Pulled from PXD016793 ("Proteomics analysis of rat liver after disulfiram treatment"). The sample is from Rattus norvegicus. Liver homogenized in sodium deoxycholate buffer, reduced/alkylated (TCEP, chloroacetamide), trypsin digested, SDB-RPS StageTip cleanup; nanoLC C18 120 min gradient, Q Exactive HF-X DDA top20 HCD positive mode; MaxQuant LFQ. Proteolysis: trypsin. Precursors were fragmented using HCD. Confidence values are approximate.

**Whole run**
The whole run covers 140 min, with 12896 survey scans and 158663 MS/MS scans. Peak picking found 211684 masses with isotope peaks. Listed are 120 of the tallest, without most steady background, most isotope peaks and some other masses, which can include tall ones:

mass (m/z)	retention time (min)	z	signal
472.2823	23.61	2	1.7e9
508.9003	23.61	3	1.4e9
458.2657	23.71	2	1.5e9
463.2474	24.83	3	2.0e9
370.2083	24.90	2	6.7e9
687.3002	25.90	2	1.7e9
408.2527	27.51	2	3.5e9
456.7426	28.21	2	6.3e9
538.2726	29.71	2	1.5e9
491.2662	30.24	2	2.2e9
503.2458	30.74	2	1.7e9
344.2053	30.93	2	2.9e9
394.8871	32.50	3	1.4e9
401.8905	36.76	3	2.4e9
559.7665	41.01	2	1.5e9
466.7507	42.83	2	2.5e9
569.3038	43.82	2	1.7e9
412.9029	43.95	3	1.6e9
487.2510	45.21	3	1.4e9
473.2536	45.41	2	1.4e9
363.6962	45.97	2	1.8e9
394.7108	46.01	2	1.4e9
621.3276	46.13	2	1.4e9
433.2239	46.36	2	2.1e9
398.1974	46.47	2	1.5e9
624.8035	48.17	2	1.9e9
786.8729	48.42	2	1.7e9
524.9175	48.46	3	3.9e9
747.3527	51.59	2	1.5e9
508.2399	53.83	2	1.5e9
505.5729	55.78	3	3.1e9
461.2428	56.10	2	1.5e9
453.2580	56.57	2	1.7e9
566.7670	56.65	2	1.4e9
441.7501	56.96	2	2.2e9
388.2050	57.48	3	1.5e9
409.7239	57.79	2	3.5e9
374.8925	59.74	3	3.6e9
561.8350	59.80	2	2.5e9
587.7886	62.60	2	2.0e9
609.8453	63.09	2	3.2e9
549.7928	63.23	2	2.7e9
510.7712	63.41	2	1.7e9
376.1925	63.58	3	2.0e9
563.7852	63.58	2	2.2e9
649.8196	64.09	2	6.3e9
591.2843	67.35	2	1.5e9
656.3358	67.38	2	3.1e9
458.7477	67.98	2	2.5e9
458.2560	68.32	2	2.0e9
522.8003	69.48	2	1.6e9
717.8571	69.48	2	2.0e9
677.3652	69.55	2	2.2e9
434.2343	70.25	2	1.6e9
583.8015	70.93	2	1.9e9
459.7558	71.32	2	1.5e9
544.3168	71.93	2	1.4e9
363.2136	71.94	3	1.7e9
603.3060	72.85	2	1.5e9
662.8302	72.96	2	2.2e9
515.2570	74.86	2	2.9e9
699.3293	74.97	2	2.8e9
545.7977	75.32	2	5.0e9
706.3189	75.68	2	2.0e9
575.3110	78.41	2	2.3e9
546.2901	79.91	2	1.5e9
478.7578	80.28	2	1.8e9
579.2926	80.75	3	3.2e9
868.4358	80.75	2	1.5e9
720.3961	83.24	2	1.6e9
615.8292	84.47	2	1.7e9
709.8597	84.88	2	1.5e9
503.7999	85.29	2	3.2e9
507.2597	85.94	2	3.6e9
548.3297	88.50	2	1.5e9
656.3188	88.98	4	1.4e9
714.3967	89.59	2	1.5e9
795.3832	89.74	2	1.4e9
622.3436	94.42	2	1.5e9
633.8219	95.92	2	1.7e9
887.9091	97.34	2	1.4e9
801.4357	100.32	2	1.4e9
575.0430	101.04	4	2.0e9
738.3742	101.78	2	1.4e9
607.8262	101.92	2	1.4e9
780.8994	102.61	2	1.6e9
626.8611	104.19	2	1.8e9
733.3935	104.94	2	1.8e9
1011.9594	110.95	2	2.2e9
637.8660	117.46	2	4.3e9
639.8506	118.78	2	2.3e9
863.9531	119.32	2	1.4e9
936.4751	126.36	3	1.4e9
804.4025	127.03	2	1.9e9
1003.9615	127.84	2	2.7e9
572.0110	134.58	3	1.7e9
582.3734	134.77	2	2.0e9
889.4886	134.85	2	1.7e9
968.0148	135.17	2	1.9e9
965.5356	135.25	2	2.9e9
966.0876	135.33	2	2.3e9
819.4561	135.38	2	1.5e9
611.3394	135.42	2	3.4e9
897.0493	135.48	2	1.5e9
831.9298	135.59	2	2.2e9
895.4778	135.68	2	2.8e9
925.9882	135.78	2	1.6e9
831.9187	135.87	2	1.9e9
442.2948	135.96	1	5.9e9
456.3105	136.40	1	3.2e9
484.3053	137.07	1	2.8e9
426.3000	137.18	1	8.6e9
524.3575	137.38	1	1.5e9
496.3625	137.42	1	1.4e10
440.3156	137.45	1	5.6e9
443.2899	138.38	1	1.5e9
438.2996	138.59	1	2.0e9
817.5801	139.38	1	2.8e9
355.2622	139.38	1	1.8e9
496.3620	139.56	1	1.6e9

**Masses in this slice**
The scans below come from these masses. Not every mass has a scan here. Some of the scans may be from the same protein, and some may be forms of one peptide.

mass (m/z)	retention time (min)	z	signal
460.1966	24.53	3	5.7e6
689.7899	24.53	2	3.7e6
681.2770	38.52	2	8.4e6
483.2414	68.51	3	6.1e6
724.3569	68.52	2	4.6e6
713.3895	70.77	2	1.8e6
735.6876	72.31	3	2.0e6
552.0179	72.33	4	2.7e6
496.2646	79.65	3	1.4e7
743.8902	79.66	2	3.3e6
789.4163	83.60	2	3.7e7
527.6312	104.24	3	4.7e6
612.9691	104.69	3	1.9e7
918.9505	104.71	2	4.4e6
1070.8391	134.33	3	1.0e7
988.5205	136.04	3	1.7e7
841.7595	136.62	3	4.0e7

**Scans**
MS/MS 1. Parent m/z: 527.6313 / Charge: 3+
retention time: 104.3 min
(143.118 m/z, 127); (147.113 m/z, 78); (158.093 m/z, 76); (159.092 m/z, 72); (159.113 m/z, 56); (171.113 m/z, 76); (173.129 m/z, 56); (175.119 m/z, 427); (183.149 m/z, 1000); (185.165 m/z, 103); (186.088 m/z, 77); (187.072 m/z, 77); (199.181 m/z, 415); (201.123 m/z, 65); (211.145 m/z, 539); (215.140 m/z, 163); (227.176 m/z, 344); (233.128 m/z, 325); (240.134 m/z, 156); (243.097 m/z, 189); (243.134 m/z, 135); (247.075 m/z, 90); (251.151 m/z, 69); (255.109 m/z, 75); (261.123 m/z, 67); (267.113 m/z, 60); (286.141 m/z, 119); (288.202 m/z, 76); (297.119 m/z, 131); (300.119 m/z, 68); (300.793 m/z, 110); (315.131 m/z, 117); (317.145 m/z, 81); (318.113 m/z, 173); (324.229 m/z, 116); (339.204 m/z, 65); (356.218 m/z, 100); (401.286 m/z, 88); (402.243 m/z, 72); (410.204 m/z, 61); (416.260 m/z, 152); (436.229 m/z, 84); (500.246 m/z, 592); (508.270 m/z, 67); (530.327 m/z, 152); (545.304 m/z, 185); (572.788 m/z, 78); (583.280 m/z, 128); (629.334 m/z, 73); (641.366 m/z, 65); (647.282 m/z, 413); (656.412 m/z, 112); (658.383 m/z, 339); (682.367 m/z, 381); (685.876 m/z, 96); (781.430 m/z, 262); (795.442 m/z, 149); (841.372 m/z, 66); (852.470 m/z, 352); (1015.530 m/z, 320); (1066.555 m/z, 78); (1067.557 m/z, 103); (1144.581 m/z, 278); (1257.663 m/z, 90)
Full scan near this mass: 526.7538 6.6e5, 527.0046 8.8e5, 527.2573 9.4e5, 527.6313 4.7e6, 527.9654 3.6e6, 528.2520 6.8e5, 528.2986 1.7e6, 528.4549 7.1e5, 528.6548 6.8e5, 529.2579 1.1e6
Top candidate: PLLLEYGHQELLR (high)
Annotation:
158.093  y(1)-NH3+
175.119  y(1)+
183.149  a(2)+
199.181  internal LL-CO
211.145  b(2)+
215.140  internal LE-CO
227.176  internal LL
243.134  internal LE
288.202  y(2)+
324.229  b(3)+
356.218  internal LLE
401.286  y(3)+
508.270  y(8)++
530.327  y(4)+
572.788  y(9)++
629.334  y(10)++
641.366  y(5)-NH3+
658.383  y(5)+
685.876  y(11)++
795.442  y(6)+
852.470  y(7)+
1015.530  y(8)+
1144.581  y(9)+
1257.663  y(10)+

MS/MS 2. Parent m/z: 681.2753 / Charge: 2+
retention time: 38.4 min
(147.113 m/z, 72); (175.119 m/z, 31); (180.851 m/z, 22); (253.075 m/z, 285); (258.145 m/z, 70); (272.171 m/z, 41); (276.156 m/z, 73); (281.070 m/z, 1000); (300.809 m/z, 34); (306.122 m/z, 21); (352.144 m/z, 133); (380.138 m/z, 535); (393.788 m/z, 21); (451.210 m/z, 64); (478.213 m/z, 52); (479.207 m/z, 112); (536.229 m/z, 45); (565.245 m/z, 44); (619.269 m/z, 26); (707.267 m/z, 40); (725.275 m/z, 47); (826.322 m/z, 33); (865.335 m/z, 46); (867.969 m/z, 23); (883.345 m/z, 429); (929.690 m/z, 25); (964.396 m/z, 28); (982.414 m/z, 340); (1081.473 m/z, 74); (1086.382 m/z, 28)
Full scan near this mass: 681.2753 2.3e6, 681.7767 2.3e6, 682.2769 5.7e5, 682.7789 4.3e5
Top candidate: C(+39.99)HVVGTC(+57.02)SSDEK (medium)
Annotation:
147.113  y(1)+
253.075  a(2)+
258.145  y(2)-H2O+
276.156  y(2)+
281.070  b(2)+
352.144  a(3)+
380.138  b(3)+
451.210  a(4)+
478.213  y(4)+
479.207  b(4)+
536.229  b(5)+
565.245  y(5)+
619.269  b(6)-H2O+
707.267  y(6)-H2O+
725.275  y(6)+
826.322  y(7)+
865.335  y(8)-H2O+
883.345  y(8)+
964.396  y(9)-H2O+
982.414  y(9)+
1081.473  y(10)+

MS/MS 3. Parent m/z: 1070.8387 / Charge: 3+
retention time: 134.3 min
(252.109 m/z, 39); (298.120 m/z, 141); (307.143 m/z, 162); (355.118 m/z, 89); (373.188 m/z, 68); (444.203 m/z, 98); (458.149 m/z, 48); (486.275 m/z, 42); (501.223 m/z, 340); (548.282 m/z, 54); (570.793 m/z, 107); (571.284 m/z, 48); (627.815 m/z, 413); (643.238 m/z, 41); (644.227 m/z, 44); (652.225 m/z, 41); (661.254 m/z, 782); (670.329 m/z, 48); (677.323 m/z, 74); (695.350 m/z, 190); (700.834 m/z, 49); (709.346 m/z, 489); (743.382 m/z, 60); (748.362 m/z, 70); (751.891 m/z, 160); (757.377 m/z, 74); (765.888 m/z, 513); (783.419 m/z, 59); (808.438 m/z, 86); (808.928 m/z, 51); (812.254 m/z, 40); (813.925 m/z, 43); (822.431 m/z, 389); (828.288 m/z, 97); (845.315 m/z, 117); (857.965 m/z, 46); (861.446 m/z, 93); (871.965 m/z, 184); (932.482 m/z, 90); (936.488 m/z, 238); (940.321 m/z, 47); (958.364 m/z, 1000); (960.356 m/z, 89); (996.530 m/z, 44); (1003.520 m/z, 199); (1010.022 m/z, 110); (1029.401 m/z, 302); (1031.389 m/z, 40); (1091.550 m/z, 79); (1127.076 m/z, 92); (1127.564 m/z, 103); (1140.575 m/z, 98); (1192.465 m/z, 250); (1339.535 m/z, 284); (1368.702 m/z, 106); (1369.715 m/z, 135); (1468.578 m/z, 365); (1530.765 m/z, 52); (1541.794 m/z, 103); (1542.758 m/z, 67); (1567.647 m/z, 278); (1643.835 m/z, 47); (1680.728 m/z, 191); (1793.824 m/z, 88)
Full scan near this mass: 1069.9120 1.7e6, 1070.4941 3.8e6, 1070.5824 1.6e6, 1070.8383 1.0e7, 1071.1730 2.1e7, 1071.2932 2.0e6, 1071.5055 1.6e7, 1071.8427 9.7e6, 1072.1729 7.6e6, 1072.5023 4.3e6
Top candidate: unknown

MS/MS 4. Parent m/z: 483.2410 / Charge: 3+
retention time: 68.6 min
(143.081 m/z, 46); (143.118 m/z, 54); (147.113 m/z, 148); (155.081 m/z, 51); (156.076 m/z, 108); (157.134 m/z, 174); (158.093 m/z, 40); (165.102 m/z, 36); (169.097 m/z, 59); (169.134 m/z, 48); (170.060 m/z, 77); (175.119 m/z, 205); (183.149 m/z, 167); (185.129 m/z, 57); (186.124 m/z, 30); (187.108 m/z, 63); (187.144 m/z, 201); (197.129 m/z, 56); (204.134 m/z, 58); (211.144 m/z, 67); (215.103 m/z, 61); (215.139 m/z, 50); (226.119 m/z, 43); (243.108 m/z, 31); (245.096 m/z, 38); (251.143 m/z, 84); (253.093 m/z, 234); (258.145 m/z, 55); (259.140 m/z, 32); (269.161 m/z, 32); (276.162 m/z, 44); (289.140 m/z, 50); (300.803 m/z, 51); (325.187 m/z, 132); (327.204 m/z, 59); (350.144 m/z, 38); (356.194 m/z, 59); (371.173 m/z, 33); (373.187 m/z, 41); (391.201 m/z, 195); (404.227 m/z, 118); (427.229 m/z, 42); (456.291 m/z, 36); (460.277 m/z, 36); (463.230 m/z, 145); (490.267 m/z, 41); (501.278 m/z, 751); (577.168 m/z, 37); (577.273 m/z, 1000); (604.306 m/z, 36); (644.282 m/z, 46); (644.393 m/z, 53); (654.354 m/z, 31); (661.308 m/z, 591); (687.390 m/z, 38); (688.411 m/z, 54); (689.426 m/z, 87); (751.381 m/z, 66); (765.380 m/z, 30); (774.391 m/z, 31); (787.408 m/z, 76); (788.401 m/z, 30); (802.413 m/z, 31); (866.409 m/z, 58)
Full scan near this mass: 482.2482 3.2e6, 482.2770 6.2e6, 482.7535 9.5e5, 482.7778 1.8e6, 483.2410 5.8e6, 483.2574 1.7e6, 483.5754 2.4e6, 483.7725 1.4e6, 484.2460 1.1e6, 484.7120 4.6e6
Top candidate: HDPLNPLC(+57.02)PGATR (high)
Annotation:
155.081  internal PG
158.093  y(1)-NH3+
165.102  y(3)-H2O++
175.119  y(1)+
183.149  internal PL-CO
211.144  internal PL
226.119  internal PGA
251.143  y(5)++
253.093  b(2)+
259.140  y(2)-NH3+
276.162  y(2)+
289.140  b(5)++
325.187  internal PLN
350.144  b(3)+
371.173  internal PLC(+57.02)
404.227  y(4)+
463.230  b(4)+
501.278  y(5)+
577.273  b(5)+
644.282  y(6)-NH3+
661.308  y(6)+
774.391  y(7)+
787.408  b(7)+

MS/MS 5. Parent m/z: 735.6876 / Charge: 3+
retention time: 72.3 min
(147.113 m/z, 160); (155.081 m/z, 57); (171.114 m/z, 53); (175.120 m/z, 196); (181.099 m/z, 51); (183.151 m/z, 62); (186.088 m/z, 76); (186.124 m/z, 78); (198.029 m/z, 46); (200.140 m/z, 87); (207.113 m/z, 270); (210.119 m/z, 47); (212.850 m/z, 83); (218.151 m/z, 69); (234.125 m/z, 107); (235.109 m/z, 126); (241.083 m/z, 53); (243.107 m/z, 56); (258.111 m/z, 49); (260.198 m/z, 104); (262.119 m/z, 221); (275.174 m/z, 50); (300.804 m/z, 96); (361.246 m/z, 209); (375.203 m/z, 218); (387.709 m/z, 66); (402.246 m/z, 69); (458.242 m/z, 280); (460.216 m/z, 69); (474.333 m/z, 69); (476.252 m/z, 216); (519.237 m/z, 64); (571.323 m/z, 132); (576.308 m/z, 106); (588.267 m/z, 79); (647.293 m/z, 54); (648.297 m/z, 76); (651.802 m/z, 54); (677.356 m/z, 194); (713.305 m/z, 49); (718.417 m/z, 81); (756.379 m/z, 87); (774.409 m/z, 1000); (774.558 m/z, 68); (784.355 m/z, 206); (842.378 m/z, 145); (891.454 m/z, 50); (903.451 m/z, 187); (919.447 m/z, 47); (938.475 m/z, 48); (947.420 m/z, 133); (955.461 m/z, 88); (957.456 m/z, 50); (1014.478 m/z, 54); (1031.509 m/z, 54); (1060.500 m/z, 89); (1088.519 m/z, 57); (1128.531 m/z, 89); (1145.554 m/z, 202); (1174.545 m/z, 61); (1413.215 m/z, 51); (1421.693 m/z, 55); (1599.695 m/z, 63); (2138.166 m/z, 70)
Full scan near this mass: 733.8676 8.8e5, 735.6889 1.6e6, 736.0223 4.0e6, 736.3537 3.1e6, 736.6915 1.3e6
Top candidate: SFFHQHYLGGQEPTSSNIR (high)
Annotation:
171.114  internal LG
175.120  y(1)+
186.088  internal GQ
207.113  a(2)+
235.109  b(2)+
243.107  internal GGQ
258.111  internal QE
387.709  y(7)++
402.246  y(3)+
519.237  b(4)+
576.308  y(5)+
647.293  b(5)+
651.802  b(11)++
677.356  y(6)+
774.409  y(7)+
784.355  b(6)+
903.451  y(8)+
947.420  b(7)+
1014.478  y(9)-NH3+
1031.509  y(9)+
1060.500  b(8)+
1088.519  y(10)+
1128.531  y(11)-NH3+
1145.554  y(11)+
1174.545  b(10)+
1421.693  y(13)+

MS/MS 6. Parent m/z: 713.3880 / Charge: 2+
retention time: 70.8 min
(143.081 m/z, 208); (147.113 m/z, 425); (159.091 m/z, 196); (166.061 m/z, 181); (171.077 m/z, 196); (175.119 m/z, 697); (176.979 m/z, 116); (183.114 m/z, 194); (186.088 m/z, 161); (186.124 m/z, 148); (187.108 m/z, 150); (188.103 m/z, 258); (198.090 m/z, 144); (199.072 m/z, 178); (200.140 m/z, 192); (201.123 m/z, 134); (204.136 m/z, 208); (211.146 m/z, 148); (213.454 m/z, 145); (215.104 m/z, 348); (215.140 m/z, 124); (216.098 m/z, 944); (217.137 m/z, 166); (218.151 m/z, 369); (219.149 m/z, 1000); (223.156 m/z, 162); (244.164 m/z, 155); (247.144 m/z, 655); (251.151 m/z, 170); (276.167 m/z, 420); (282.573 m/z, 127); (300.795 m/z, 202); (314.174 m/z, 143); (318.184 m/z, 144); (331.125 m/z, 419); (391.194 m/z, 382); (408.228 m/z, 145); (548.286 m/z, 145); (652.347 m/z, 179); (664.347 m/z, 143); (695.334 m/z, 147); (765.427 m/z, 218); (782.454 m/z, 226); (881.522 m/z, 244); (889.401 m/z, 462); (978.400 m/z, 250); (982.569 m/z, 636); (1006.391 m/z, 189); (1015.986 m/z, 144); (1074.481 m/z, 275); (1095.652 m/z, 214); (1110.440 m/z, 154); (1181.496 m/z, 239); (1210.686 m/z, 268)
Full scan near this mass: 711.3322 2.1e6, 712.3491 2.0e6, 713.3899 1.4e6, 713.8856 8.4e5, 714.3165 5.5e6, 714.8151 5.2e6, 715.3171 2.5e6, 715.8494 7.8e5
Top candidate: NTDLTVNSHLIAK (high)
Annotation:
147.113  y(1)+
188.103  a(2)+
198.090  b(2)-H2O+
199.072  b(2)-NH3+
200.140  y(2)-H2O+
201.123  y(2)-NH3+
216.098  b(2)+
218.151  y(2)+
331.125  b(3)+
765.427  y(7)-NH3+
782.454  y(7)+
881.522  y(8)+
982.569  y(9)+
1095.652  y(10)+
1210.686  y(11)+

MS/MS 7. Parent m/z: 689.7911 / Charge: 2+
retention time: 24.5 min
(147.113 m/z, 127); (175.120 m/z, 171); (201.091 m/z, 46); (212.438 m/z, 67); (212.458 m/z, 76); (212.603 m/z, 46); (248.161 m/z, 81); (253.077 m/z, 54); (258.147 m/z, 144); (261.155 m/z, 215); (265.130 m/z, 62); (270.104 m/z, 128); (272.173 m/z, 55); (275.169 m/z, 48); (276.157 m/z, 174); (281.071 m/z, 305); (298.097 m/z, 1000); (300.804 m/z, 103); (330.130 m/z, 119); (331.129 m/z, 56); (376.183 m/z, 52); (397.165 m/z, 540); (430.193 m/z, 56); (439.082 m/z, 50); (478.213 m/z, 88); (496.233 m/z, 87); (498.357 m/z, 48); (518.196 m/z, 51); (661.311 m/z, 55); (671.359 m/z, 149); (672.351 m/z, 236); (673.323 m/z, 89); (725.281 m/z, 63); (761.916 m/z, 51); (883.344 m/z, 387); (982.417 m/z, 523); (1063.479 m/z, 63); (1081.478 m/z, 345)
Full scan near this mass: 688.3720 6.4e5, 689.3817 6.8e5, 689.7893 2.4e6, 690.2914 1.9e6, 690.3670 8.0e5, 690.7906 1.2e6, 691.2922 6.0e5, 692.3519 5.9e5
Top candidate: C(+57.02)HVVGTC(+57.02)SSDEK (high)
Annotation:
147.113  y(1)+
258.147  y(2)-H2O+
270.104  a(2)+
276.157  y(2)+
298.097  b(2)+
397.165  b(3)+
478.213  y(4)+
496.233  b(4)+
725.281  y(6)+
883.344  y(8)+
982.417  y(9)+
1063.479  y(10)-H2O+
1081.478  y(10)+

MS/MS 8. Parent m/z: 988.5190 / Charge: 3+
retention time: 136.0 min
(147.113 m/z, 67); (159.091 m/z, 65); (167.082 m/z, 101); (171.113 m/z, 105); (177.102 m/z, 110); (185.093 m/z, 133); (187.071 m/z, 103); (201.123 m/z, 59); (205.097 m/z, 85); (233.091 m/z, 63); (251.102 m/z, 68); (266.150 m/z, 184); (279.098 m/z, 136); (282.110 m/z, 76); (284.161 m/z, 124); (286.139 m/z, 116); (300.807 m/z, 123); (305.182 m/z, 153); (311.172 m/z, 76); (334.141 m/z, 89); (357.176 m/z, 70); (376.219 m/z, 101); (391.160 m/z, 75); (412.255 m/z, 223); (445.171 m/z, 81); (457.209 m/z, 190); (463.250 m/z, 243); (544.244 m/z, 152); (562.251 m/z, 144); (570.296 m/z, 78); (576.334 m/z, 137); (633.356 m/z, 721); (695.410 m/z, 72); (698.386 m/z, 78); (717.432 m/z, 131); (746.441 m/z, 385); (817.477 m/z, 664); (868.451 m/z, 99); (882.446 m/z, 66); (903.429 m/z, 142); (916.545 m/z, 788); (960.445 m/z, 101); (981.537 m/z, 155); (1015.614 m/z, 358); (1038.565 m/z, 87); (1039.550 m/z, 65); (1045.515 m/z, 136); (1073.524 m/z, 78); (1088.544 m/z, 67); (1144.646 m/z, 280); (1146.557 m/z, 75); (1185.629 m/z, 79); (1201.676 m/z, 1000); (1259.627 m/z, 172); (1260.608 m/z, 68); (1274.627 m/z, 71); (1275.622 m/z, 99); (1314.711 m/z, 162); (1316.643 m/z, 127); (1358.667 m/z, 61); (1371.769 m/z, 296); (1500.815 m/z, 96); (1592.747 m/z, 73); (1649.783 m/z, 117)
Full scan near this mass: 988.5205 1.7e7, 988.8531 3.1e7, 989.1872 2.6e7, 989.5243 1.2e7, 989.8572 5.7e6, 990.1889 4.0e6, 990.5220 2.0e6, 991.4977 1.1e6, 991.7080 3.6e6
Top candidate: YDPSVKPPFDIGFEGIGEVVALGLSASAK (high)
Annotation:
147.113  y(1)+
167.082  internal PS-H2O
171.113  internal IG
177.102  internal GF-CO
185.093  internal PS
187.071  internal EG
201.123  y(2)-NH3+
205.097  internal GF
251.102  a(2)+
266.150  internal PSV-H2O
279.098  b(2)+
284.161  internal PSV
286.139  internal DIG
305.182  y(3)+
334.141  internal GFE
357.176  internal EGIG
376.219  y(4)+
391.160  internal GFEG
412.255  internal PSVK
445.171  b(4)-H2O+
457.209  internal PPFD
463.250  y(5)+
544.244  b(5)-H2O+
562.251  b(5)+
576.334  y(6)+
633.356  y(7)+
746.441  y(8)+
817.477  y(9)+
916.545  y(10)+
1015.614  y(11)+
1144.646  y(12)+
1201.676  y(13)+
1259.627  b(11)+
1316.643  b(12)+
1371.769  y(15)+
1500.815  y(16)+
1592.747  b(14)+
1649.783  b(15)+

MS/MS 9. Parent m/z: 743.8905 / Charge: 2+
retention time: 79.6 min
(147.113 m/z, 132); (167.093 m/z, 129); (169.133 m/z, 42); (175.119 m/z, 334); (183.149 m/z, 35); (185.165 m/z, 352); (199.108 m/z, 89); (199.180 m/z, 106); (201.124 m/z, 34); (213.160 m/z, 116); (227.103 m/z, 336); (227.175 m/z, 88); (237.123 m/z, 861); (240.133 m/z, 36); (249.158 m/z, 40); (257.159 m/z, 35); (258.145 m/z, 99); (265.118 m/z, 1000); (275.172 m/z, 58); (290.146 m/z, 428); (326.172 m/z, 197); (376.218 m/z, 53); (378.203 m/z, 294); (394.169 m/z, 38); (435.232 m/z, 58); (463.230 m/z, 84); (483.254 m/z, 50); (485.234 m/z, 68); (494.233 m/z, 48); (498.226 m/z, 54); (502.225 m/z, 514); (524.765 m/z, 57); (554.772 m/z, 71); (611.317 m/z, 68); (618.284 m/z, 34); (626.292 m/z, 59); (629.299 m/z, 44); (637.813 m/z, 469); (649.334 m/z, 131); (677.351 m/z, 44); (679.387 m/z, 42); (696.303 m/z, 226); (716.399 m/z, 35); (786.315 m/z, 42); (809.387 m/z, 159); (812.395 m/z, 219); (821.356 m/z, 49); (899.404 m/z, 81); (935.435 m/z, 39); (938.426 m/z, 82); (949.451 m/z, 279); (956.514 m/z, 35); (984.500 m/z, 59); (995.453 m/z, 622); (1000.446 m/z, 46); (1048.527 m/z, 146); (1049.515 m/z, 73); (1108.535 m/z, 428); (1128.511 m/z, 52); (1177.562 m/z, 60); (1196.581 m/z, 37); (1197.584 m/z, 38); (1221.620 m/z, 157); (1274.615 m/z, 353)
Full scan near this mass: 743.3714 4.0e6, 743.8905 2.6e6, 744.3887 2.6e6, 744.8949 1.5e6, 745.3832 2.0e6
Top candidate: VLPEVHYC(+57.02)LTQK (high)
Annotation:
147.113  y(1)+
185.165  a(2)+
213.160  b(2)+
257.159  y(2)-H2O+
258.145  y(2)-NH3+
275.172  y(2)+
326.172  internal PEV
376.218  y(3)+
463.230  internal PEVH
524.765  y(8)++
626.292  internal PEVHY
629.299  y(10)-NH3++
637.813  y(10)++
649.334  y(5)+
812.395  y(6)+
949.451  y(7)+
1048.527  y(8)+
1177.562  y(9)+
1274.615  y(10)+

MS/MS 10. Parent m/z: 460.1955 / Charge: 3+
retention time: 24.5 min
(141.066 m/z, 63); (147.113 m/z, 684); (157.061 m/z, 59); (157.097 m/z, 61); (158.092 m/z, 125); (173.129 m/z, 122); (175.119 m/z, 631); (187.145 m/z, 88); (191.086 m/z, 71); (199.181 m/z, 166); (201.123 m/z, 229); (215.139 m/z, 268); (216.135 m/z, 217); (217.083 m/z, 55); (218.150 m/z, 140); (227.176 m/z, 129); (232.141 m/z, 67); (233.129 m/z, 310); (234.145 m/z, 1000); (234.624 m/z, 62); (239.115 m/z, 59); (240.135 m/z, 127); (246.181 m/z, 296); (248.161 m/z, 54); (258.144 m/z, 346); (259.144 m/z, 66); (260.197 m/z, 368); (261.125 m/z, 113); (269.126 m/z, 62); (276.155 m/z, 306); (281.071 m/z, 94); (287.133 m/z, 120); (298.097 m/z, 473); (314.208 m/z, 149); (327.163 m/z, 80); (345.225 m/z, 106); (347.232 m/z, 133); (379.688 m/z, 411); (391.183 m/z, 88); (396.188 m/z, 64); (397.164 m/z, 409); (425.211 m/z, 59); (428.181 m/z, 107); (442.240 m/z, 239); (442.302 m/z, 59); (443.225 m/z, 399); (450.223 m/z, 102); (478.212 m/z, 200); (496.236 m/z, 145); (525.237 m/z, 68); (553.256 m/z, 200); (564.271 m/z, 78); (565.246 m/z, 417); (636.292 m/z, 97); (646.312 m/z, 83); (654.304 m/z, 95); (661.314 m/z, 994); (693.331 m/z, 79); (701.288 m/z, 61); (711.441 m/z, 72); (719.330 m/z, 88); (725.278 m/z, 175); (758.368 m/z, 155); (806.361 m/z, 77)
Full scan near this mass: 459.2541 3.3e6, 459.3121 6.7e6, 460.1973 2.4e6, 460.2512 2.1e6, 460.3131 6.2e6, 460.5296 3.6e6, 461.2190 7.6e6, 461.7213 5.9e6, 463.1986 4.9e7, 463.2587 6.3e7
Same neutral mass as scan 7, at another charge and at about the same time. Shared peaks include scan 7's b(2)+, b(3)+, b(4)+, y(1)+, y(2)+, y(4)+ and y(6)+.
Top candidate: C(+57.02)HVVGTC(+57.02)SSDEK (high)
Annotation:
147.113  y(1)+
258.144  y(2)-H2O+
276.155  y(2)+
298.097  b(2)+
391.183  y(3)+
397.164  b(3)+
478.212  y(4)+
496.236  b(4)+
553.256  b(5)+
565.246  y(5)+
636.292  b(6)-H2O+
654.304  b(6)+
725.278  y(6)+

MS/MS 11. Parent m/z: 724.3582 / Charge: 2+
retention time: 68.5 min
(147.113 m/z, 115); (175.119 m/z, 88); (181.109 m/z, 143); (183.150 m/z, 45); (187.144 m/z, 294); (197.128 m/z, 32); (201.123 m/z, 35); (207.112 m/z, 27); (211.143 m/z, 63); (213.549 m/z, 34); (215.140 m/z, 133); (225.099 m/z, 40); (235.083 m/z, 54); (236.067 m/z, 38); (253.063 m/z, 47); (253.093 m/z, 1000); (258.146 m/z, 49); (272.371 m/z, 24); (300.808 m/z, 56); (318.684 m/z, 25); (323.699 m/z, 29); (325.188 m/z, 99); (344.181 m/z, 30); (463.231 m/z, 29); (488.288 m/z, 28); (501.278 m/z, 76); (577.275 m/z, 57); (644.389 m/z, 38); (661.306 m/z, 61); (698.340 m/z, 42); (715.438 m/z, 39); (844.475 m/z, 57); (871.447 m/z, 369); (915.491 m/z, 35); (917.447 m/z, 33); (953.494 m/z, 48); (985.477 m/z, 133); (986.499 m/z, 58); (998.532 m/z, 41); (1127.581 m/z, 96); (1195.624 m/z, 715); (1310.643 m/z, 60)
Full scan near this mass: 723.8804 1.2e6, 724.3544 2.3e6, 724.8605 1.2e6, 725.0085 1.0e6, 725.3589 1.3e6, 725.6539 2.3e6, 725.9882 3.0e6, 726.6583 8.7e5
The same neutral mass as scan 4, at another charge and at about the same time. The peaks in common include scan 4's b(2)+, b(4)+, b(5)+, y(1)+, y(5)+ and y(6)+.
Top candidate: HDPLNPLC(+57.02)PGATR (high)
Annotation:
175.119  y(1)+
183.150  internal PL-CO
211.143  internal PL
225.099  a(2)+
235.083  b(2)-H2O+
253.093  b(2)+
325.188  internal PLN
463.231  b(4)+
501.278  y(5)+
577.275  b(5)+
661.306  y(6)+
871.447  y(8)+
985.477  y(9)+
1195.624  y(11)+
1310.643  y(12)+

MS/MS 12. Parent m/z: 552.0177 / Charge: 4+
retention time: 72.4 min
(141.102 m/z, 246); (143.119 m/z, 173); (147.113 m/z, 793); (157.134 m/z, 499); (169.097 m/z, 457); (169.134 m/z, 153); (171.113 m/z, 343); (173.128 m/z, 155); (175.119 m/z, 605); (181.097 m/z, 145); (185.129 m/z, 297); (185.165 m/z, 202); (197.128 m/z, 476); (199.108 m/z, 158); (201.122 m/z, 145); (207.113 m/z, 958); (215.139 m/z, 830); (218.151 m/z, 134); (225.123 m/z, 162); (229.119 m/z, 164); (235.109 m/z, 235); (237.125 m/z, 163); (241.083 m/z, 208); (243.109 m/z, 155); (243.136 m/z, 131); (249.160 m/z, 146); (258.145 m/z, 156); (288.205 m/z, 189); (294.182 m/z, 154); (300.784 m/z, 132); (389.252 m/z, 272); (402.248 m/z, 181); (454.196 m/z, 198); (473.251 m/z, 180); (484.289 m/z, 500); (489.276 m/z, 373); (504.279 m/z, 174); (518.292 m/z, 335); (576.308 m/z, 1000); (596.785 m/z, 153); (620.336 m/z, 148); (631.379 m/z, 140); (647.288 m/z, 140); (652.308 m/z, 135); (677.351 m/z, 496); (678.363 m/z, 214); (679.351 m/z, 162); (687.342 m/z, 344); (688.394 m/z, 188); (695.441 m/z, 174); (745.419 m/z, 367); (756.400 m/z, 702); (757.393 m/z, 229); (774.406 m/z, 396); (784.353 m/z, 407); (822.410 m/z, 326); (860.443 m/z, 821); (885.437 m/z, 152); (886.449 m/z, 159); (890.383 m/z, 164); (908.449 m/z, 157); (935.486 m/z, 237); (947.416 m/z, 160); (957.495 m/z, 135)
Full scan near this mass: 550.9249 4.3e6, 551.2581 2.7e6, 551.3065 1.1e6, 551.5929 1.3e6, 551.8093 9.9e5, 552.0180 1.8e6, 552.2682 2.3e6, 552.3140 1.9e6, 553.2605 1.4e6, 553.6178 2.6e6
The same neutral mass as scan 5, at another charge and at about the same time. Shared peaks include scan 5's b(5)+, b(6)+, b(7)+, y(1)+, y(3)+, y(5)+, y(6)+ and y(7)+.
Top candidate: SFFHQHYLGGQEPTSSNIR (high)
Annotation:
175.119  y(1)+
207.113  a(2)+
235.109  b(2)+
243.109  internal GGQ
288.205  y(2)+
402.248  y(3)+
489.276  y(4)+
576.308  y(5)+
647.288  b(5)+
677.351  y(6)+
756.400  y(7)-H2O+
757.393  y(7)-NH3+
774.406  y(7)+
784.353  b(6)+
885.437  y(8)-H2O+
947.416  b(7)+

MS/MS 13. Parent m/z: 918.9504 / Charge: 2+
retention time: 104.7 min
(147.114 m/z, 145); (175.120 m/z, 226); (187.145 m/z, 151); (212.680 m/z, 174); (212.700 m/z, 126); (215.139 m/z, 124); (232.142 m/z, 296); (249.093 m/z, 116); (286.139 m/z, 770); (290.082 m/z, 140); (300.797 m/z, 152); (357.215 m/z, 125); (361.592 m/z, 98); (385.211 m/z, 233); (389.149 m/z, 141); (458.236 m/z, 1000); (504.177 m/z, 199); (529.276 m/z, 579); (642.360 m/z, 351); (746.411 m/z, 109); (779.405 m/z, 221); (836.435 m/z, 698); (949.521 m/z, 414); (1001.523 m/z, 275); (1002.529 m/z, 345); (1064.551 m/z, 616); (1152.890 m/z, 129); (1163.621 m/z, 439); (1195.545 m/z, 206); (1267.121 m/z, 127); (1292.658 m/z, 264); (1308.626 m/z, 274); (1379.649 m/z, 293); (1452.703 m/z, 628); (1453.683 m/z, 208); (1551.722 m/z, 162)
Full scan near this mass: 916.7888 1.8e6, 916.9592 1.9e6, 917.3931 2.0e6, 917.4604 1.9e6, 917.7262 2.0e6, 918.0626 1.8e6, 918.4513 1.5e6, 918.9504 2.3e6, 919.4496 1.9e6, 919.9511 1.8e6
Top candidate: GDLVC(+57.02)EVDLGHLAPEGR (high)
Annotation:
175.120  y(1)+
232.142  y(2)+
286.139  b(3)+
290.082  internal C(+57.02)E
357.215  a(4)+
385.211  b(4)+
389.149  internal VC(+57.02)E
458.236  y(4)+
504.177  internal C(+57.02)EVD
529.276  y(5)+
642.360  y(6)+
779.405  y(7)+
836.435  y(8)+
949.521  y(9)+
1064.551  y(10)+
1163.621  y(11)+
1195.545  b(11)+
1292.658  y(12)+
1308.626  b(12)+
1379.649  b(13)+
1452.703  y(13)+

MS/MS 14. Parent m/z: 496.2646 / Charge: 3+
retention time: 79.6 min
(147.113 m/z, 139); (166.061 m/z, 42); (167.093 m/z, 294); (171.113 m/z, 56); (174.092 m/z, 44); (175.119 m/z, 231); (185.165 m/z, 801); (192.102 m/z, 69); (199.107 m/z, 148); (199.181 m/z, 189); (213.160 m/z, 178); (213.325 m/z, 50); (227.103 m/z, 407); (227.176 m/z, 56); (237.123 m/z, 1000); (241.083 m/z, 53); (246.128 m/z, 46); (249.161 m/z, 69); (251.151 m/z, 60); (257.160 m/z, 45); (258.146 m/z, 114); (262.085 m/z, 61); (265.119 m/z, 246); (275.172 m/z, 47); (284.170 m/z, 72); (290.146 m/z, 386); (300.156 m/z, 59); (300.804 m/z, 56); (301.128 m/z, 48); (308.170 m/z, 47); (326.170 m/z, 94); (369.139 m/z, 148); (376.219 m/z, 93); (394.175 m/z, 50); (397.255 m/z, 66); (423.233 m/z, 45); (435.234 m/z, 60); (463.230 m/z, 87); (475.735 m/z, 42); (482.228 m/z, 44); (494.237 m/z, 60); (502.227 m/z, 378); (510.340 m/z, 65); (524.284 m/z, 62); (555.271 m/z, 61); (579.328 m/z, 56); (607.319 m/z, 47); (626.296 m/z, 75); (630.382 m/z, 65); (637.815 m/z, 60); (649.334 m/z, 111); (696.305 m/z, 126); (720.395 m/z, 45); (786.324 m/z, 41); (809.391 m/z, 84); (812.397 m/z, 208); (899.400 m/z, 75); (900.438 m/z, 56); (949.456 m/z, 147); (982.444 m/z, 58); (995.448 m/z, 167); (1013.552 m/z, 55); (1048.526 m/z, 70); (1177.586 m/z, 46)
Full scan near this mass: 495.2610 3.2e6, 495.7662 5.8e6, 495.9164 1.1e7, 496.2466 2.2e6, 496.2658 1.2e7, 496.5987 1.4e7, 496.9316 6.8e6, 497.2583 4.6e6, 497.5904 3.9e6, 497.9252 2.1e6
Same neutral mass as scan 9, at another charge and at about the same time. Shared peaks include scan 9's y(1)+, y(2)+, y(3)+, y(5)+, y(6)+, y(7)+, y(8)+ and y(10)++.
Top candidate: VLPEVHYC(+57.02)LTQK (high)
Annotation:
147.113  y(1)+
185.165  a(2)+
213.160  b(2)+
257.160  y(2)-H2O+
258.146  y(2)-NH3+
275.172  y(2)+
326.170  internal PEV
376.219  y(3)+
463.230  internal PEVH
626.296  internal PEVHY
637.815  y(10)++
649.334  y(5)+
786.324  internal PEVHYC(+57.02)
812.397  y(6)+
949.456  y(7)+
1048.526  y(8)+

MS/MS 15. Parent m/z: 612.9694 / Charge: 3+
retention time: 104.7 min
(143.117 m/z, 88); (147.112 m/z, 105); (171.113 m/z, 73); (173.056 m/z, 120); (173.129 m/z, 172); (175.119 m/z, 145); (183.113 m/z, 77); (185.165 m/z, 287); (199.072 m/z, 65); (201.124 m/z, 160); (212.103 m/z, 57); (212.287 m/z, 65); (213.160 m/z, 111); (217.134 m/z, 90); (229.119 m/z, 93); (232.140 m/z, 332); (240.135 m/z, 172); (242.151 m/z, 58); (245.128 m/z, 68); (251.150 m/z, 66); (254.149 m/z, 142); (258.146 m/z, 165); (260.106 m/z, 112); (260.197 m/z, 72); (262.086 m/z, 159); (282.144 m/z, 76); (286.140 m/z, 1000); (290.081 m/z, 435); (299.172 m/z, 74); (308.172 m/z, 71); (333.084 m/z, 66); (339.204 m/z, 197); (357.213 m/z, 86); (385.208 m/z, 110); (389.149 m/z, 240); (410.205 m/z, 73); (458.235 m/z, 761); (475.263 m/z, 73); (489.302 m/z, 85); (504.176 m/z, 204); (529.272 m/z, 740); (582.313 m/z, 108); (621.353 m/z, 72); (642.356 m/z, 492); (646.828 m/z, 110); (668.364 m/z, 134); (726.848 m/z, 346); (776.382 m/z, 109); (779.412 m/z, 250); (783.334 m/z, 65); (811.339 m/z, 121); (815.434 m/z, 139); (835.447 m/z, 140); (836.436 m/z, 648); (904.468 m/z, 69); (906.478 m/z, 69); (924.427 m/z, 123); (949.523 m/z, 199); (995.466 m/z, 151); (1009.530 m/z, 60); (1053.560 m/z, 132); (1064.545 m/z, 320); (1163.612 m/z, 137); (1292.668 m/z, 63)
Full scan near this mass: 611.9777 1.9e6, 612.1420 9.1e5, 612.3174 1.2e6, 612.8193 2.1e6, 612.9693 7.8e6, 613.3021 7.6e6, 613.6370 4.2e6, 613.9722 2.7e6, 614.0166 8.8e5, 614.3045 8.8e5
The same neutral mass as scan 13, in a different charge state and at about the same time. The peaks in common include scan 13's y(5)+, y(6)+, y(7)+, y(8)+, y(9)+, y(10)+, y(11)+ and y(12)+.
Top candidate: GDLVC(+57.02)EVDLGHLAPEGR (high)
Annotation:
143.117  internal LG-CO
171.113  internal LG
173.056  b(2)+
175.119  y(1)+
185.165  internal LV-CO
201.124  internal DL-CO
213.160  internal LV
229.119  internal DL
232.140  y(2)+
251.150  internal HL
258.146  a(3)+
260.106  internal VC(+57.02)
262.086  internal C(+57.02)E-CO
286.140  b(3)+
290.081  internal C(+57.02)E
308.172  internal LGH
357.213  a(4)+
385.208  b(4)+
389.149  internal VC(+57.02)E
410.205  y(8)-NH3++
458.235  y(4)+
475.263  y(9)++
504.176  internal C(+57.02)EVD
529.272  y(5)+
582.313  y(11)++
642.356  y(6)+
646.828  y(12)++
726.848  y(13)++
776.382  y(14)++
779.412  y(7)+
836.436  y(8)+
949.523  y(9)+
1064.545  y(10)+
1163.612  y(11)+
1292.668  y(12)+

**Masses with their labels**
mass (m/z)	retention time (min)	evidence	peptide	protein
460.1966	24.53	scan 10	C(+57.02)HVVGTC(+57.02)SSDEK	Ptgr3
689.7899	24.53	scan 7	C(+57.02)HVVGTC(+57.02)SSDEK	Ptgr3
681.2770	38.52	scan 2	C(+39.99)HVVGTC(+57.02)SSDEK (uncertain)	Ptgr3, if the peptide is right
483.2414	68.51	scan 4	HDPLNPLC(+57.02)PGATR	Galt
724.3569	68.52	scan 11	HDPLNPLC(+57.02)PGATR	Galt
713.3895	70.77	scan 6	NTDLTVNSHLIAK	Son
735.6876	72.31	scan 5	SFFHQHYLGGQEPTSSNIR	Bag6
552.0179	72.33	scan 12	SFFHQHYLGGQEPTSSNIR	Bag6
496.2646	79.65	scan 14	VLPEVHYC(+57.02)LTQK	Galt
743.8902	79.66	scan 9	VLPEVHYC(+57.02)LTQK	Galt
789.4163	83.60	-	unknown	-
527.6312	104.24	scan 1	PLLLEYGHQELLR	Galt
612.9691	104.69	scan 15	GDLVC(+57.02)EVDLGHLAPEGR	Ptgr3
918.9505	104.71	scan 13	GDLVC(+57.02)EVDLGHLAPEGR	Ptgr3
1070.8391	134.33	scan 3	unknown	-
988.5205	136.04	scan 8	YDPSVKPPFDIGFEGIGEVVALGLSASAK	Ptgr3
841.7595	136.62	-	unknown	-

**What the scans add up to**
- Scans 1, 4, 9, 11 and 14: 3 peptides of Galactose-1-phosphate uridylyltransferase (Galt, P43424). These scans cover residues 68-80, 216-228 and 360-371 of its 379 residues.
- Scans 7, 8, 10, 13 and 15: 3 peptides of 15-oxoprostaglandin 13-reductase (Ptgr3, D4A264). These scans cover residues 86-114, 198-209 and 326-342 of its 377 residues. Scan 2 may belong here too.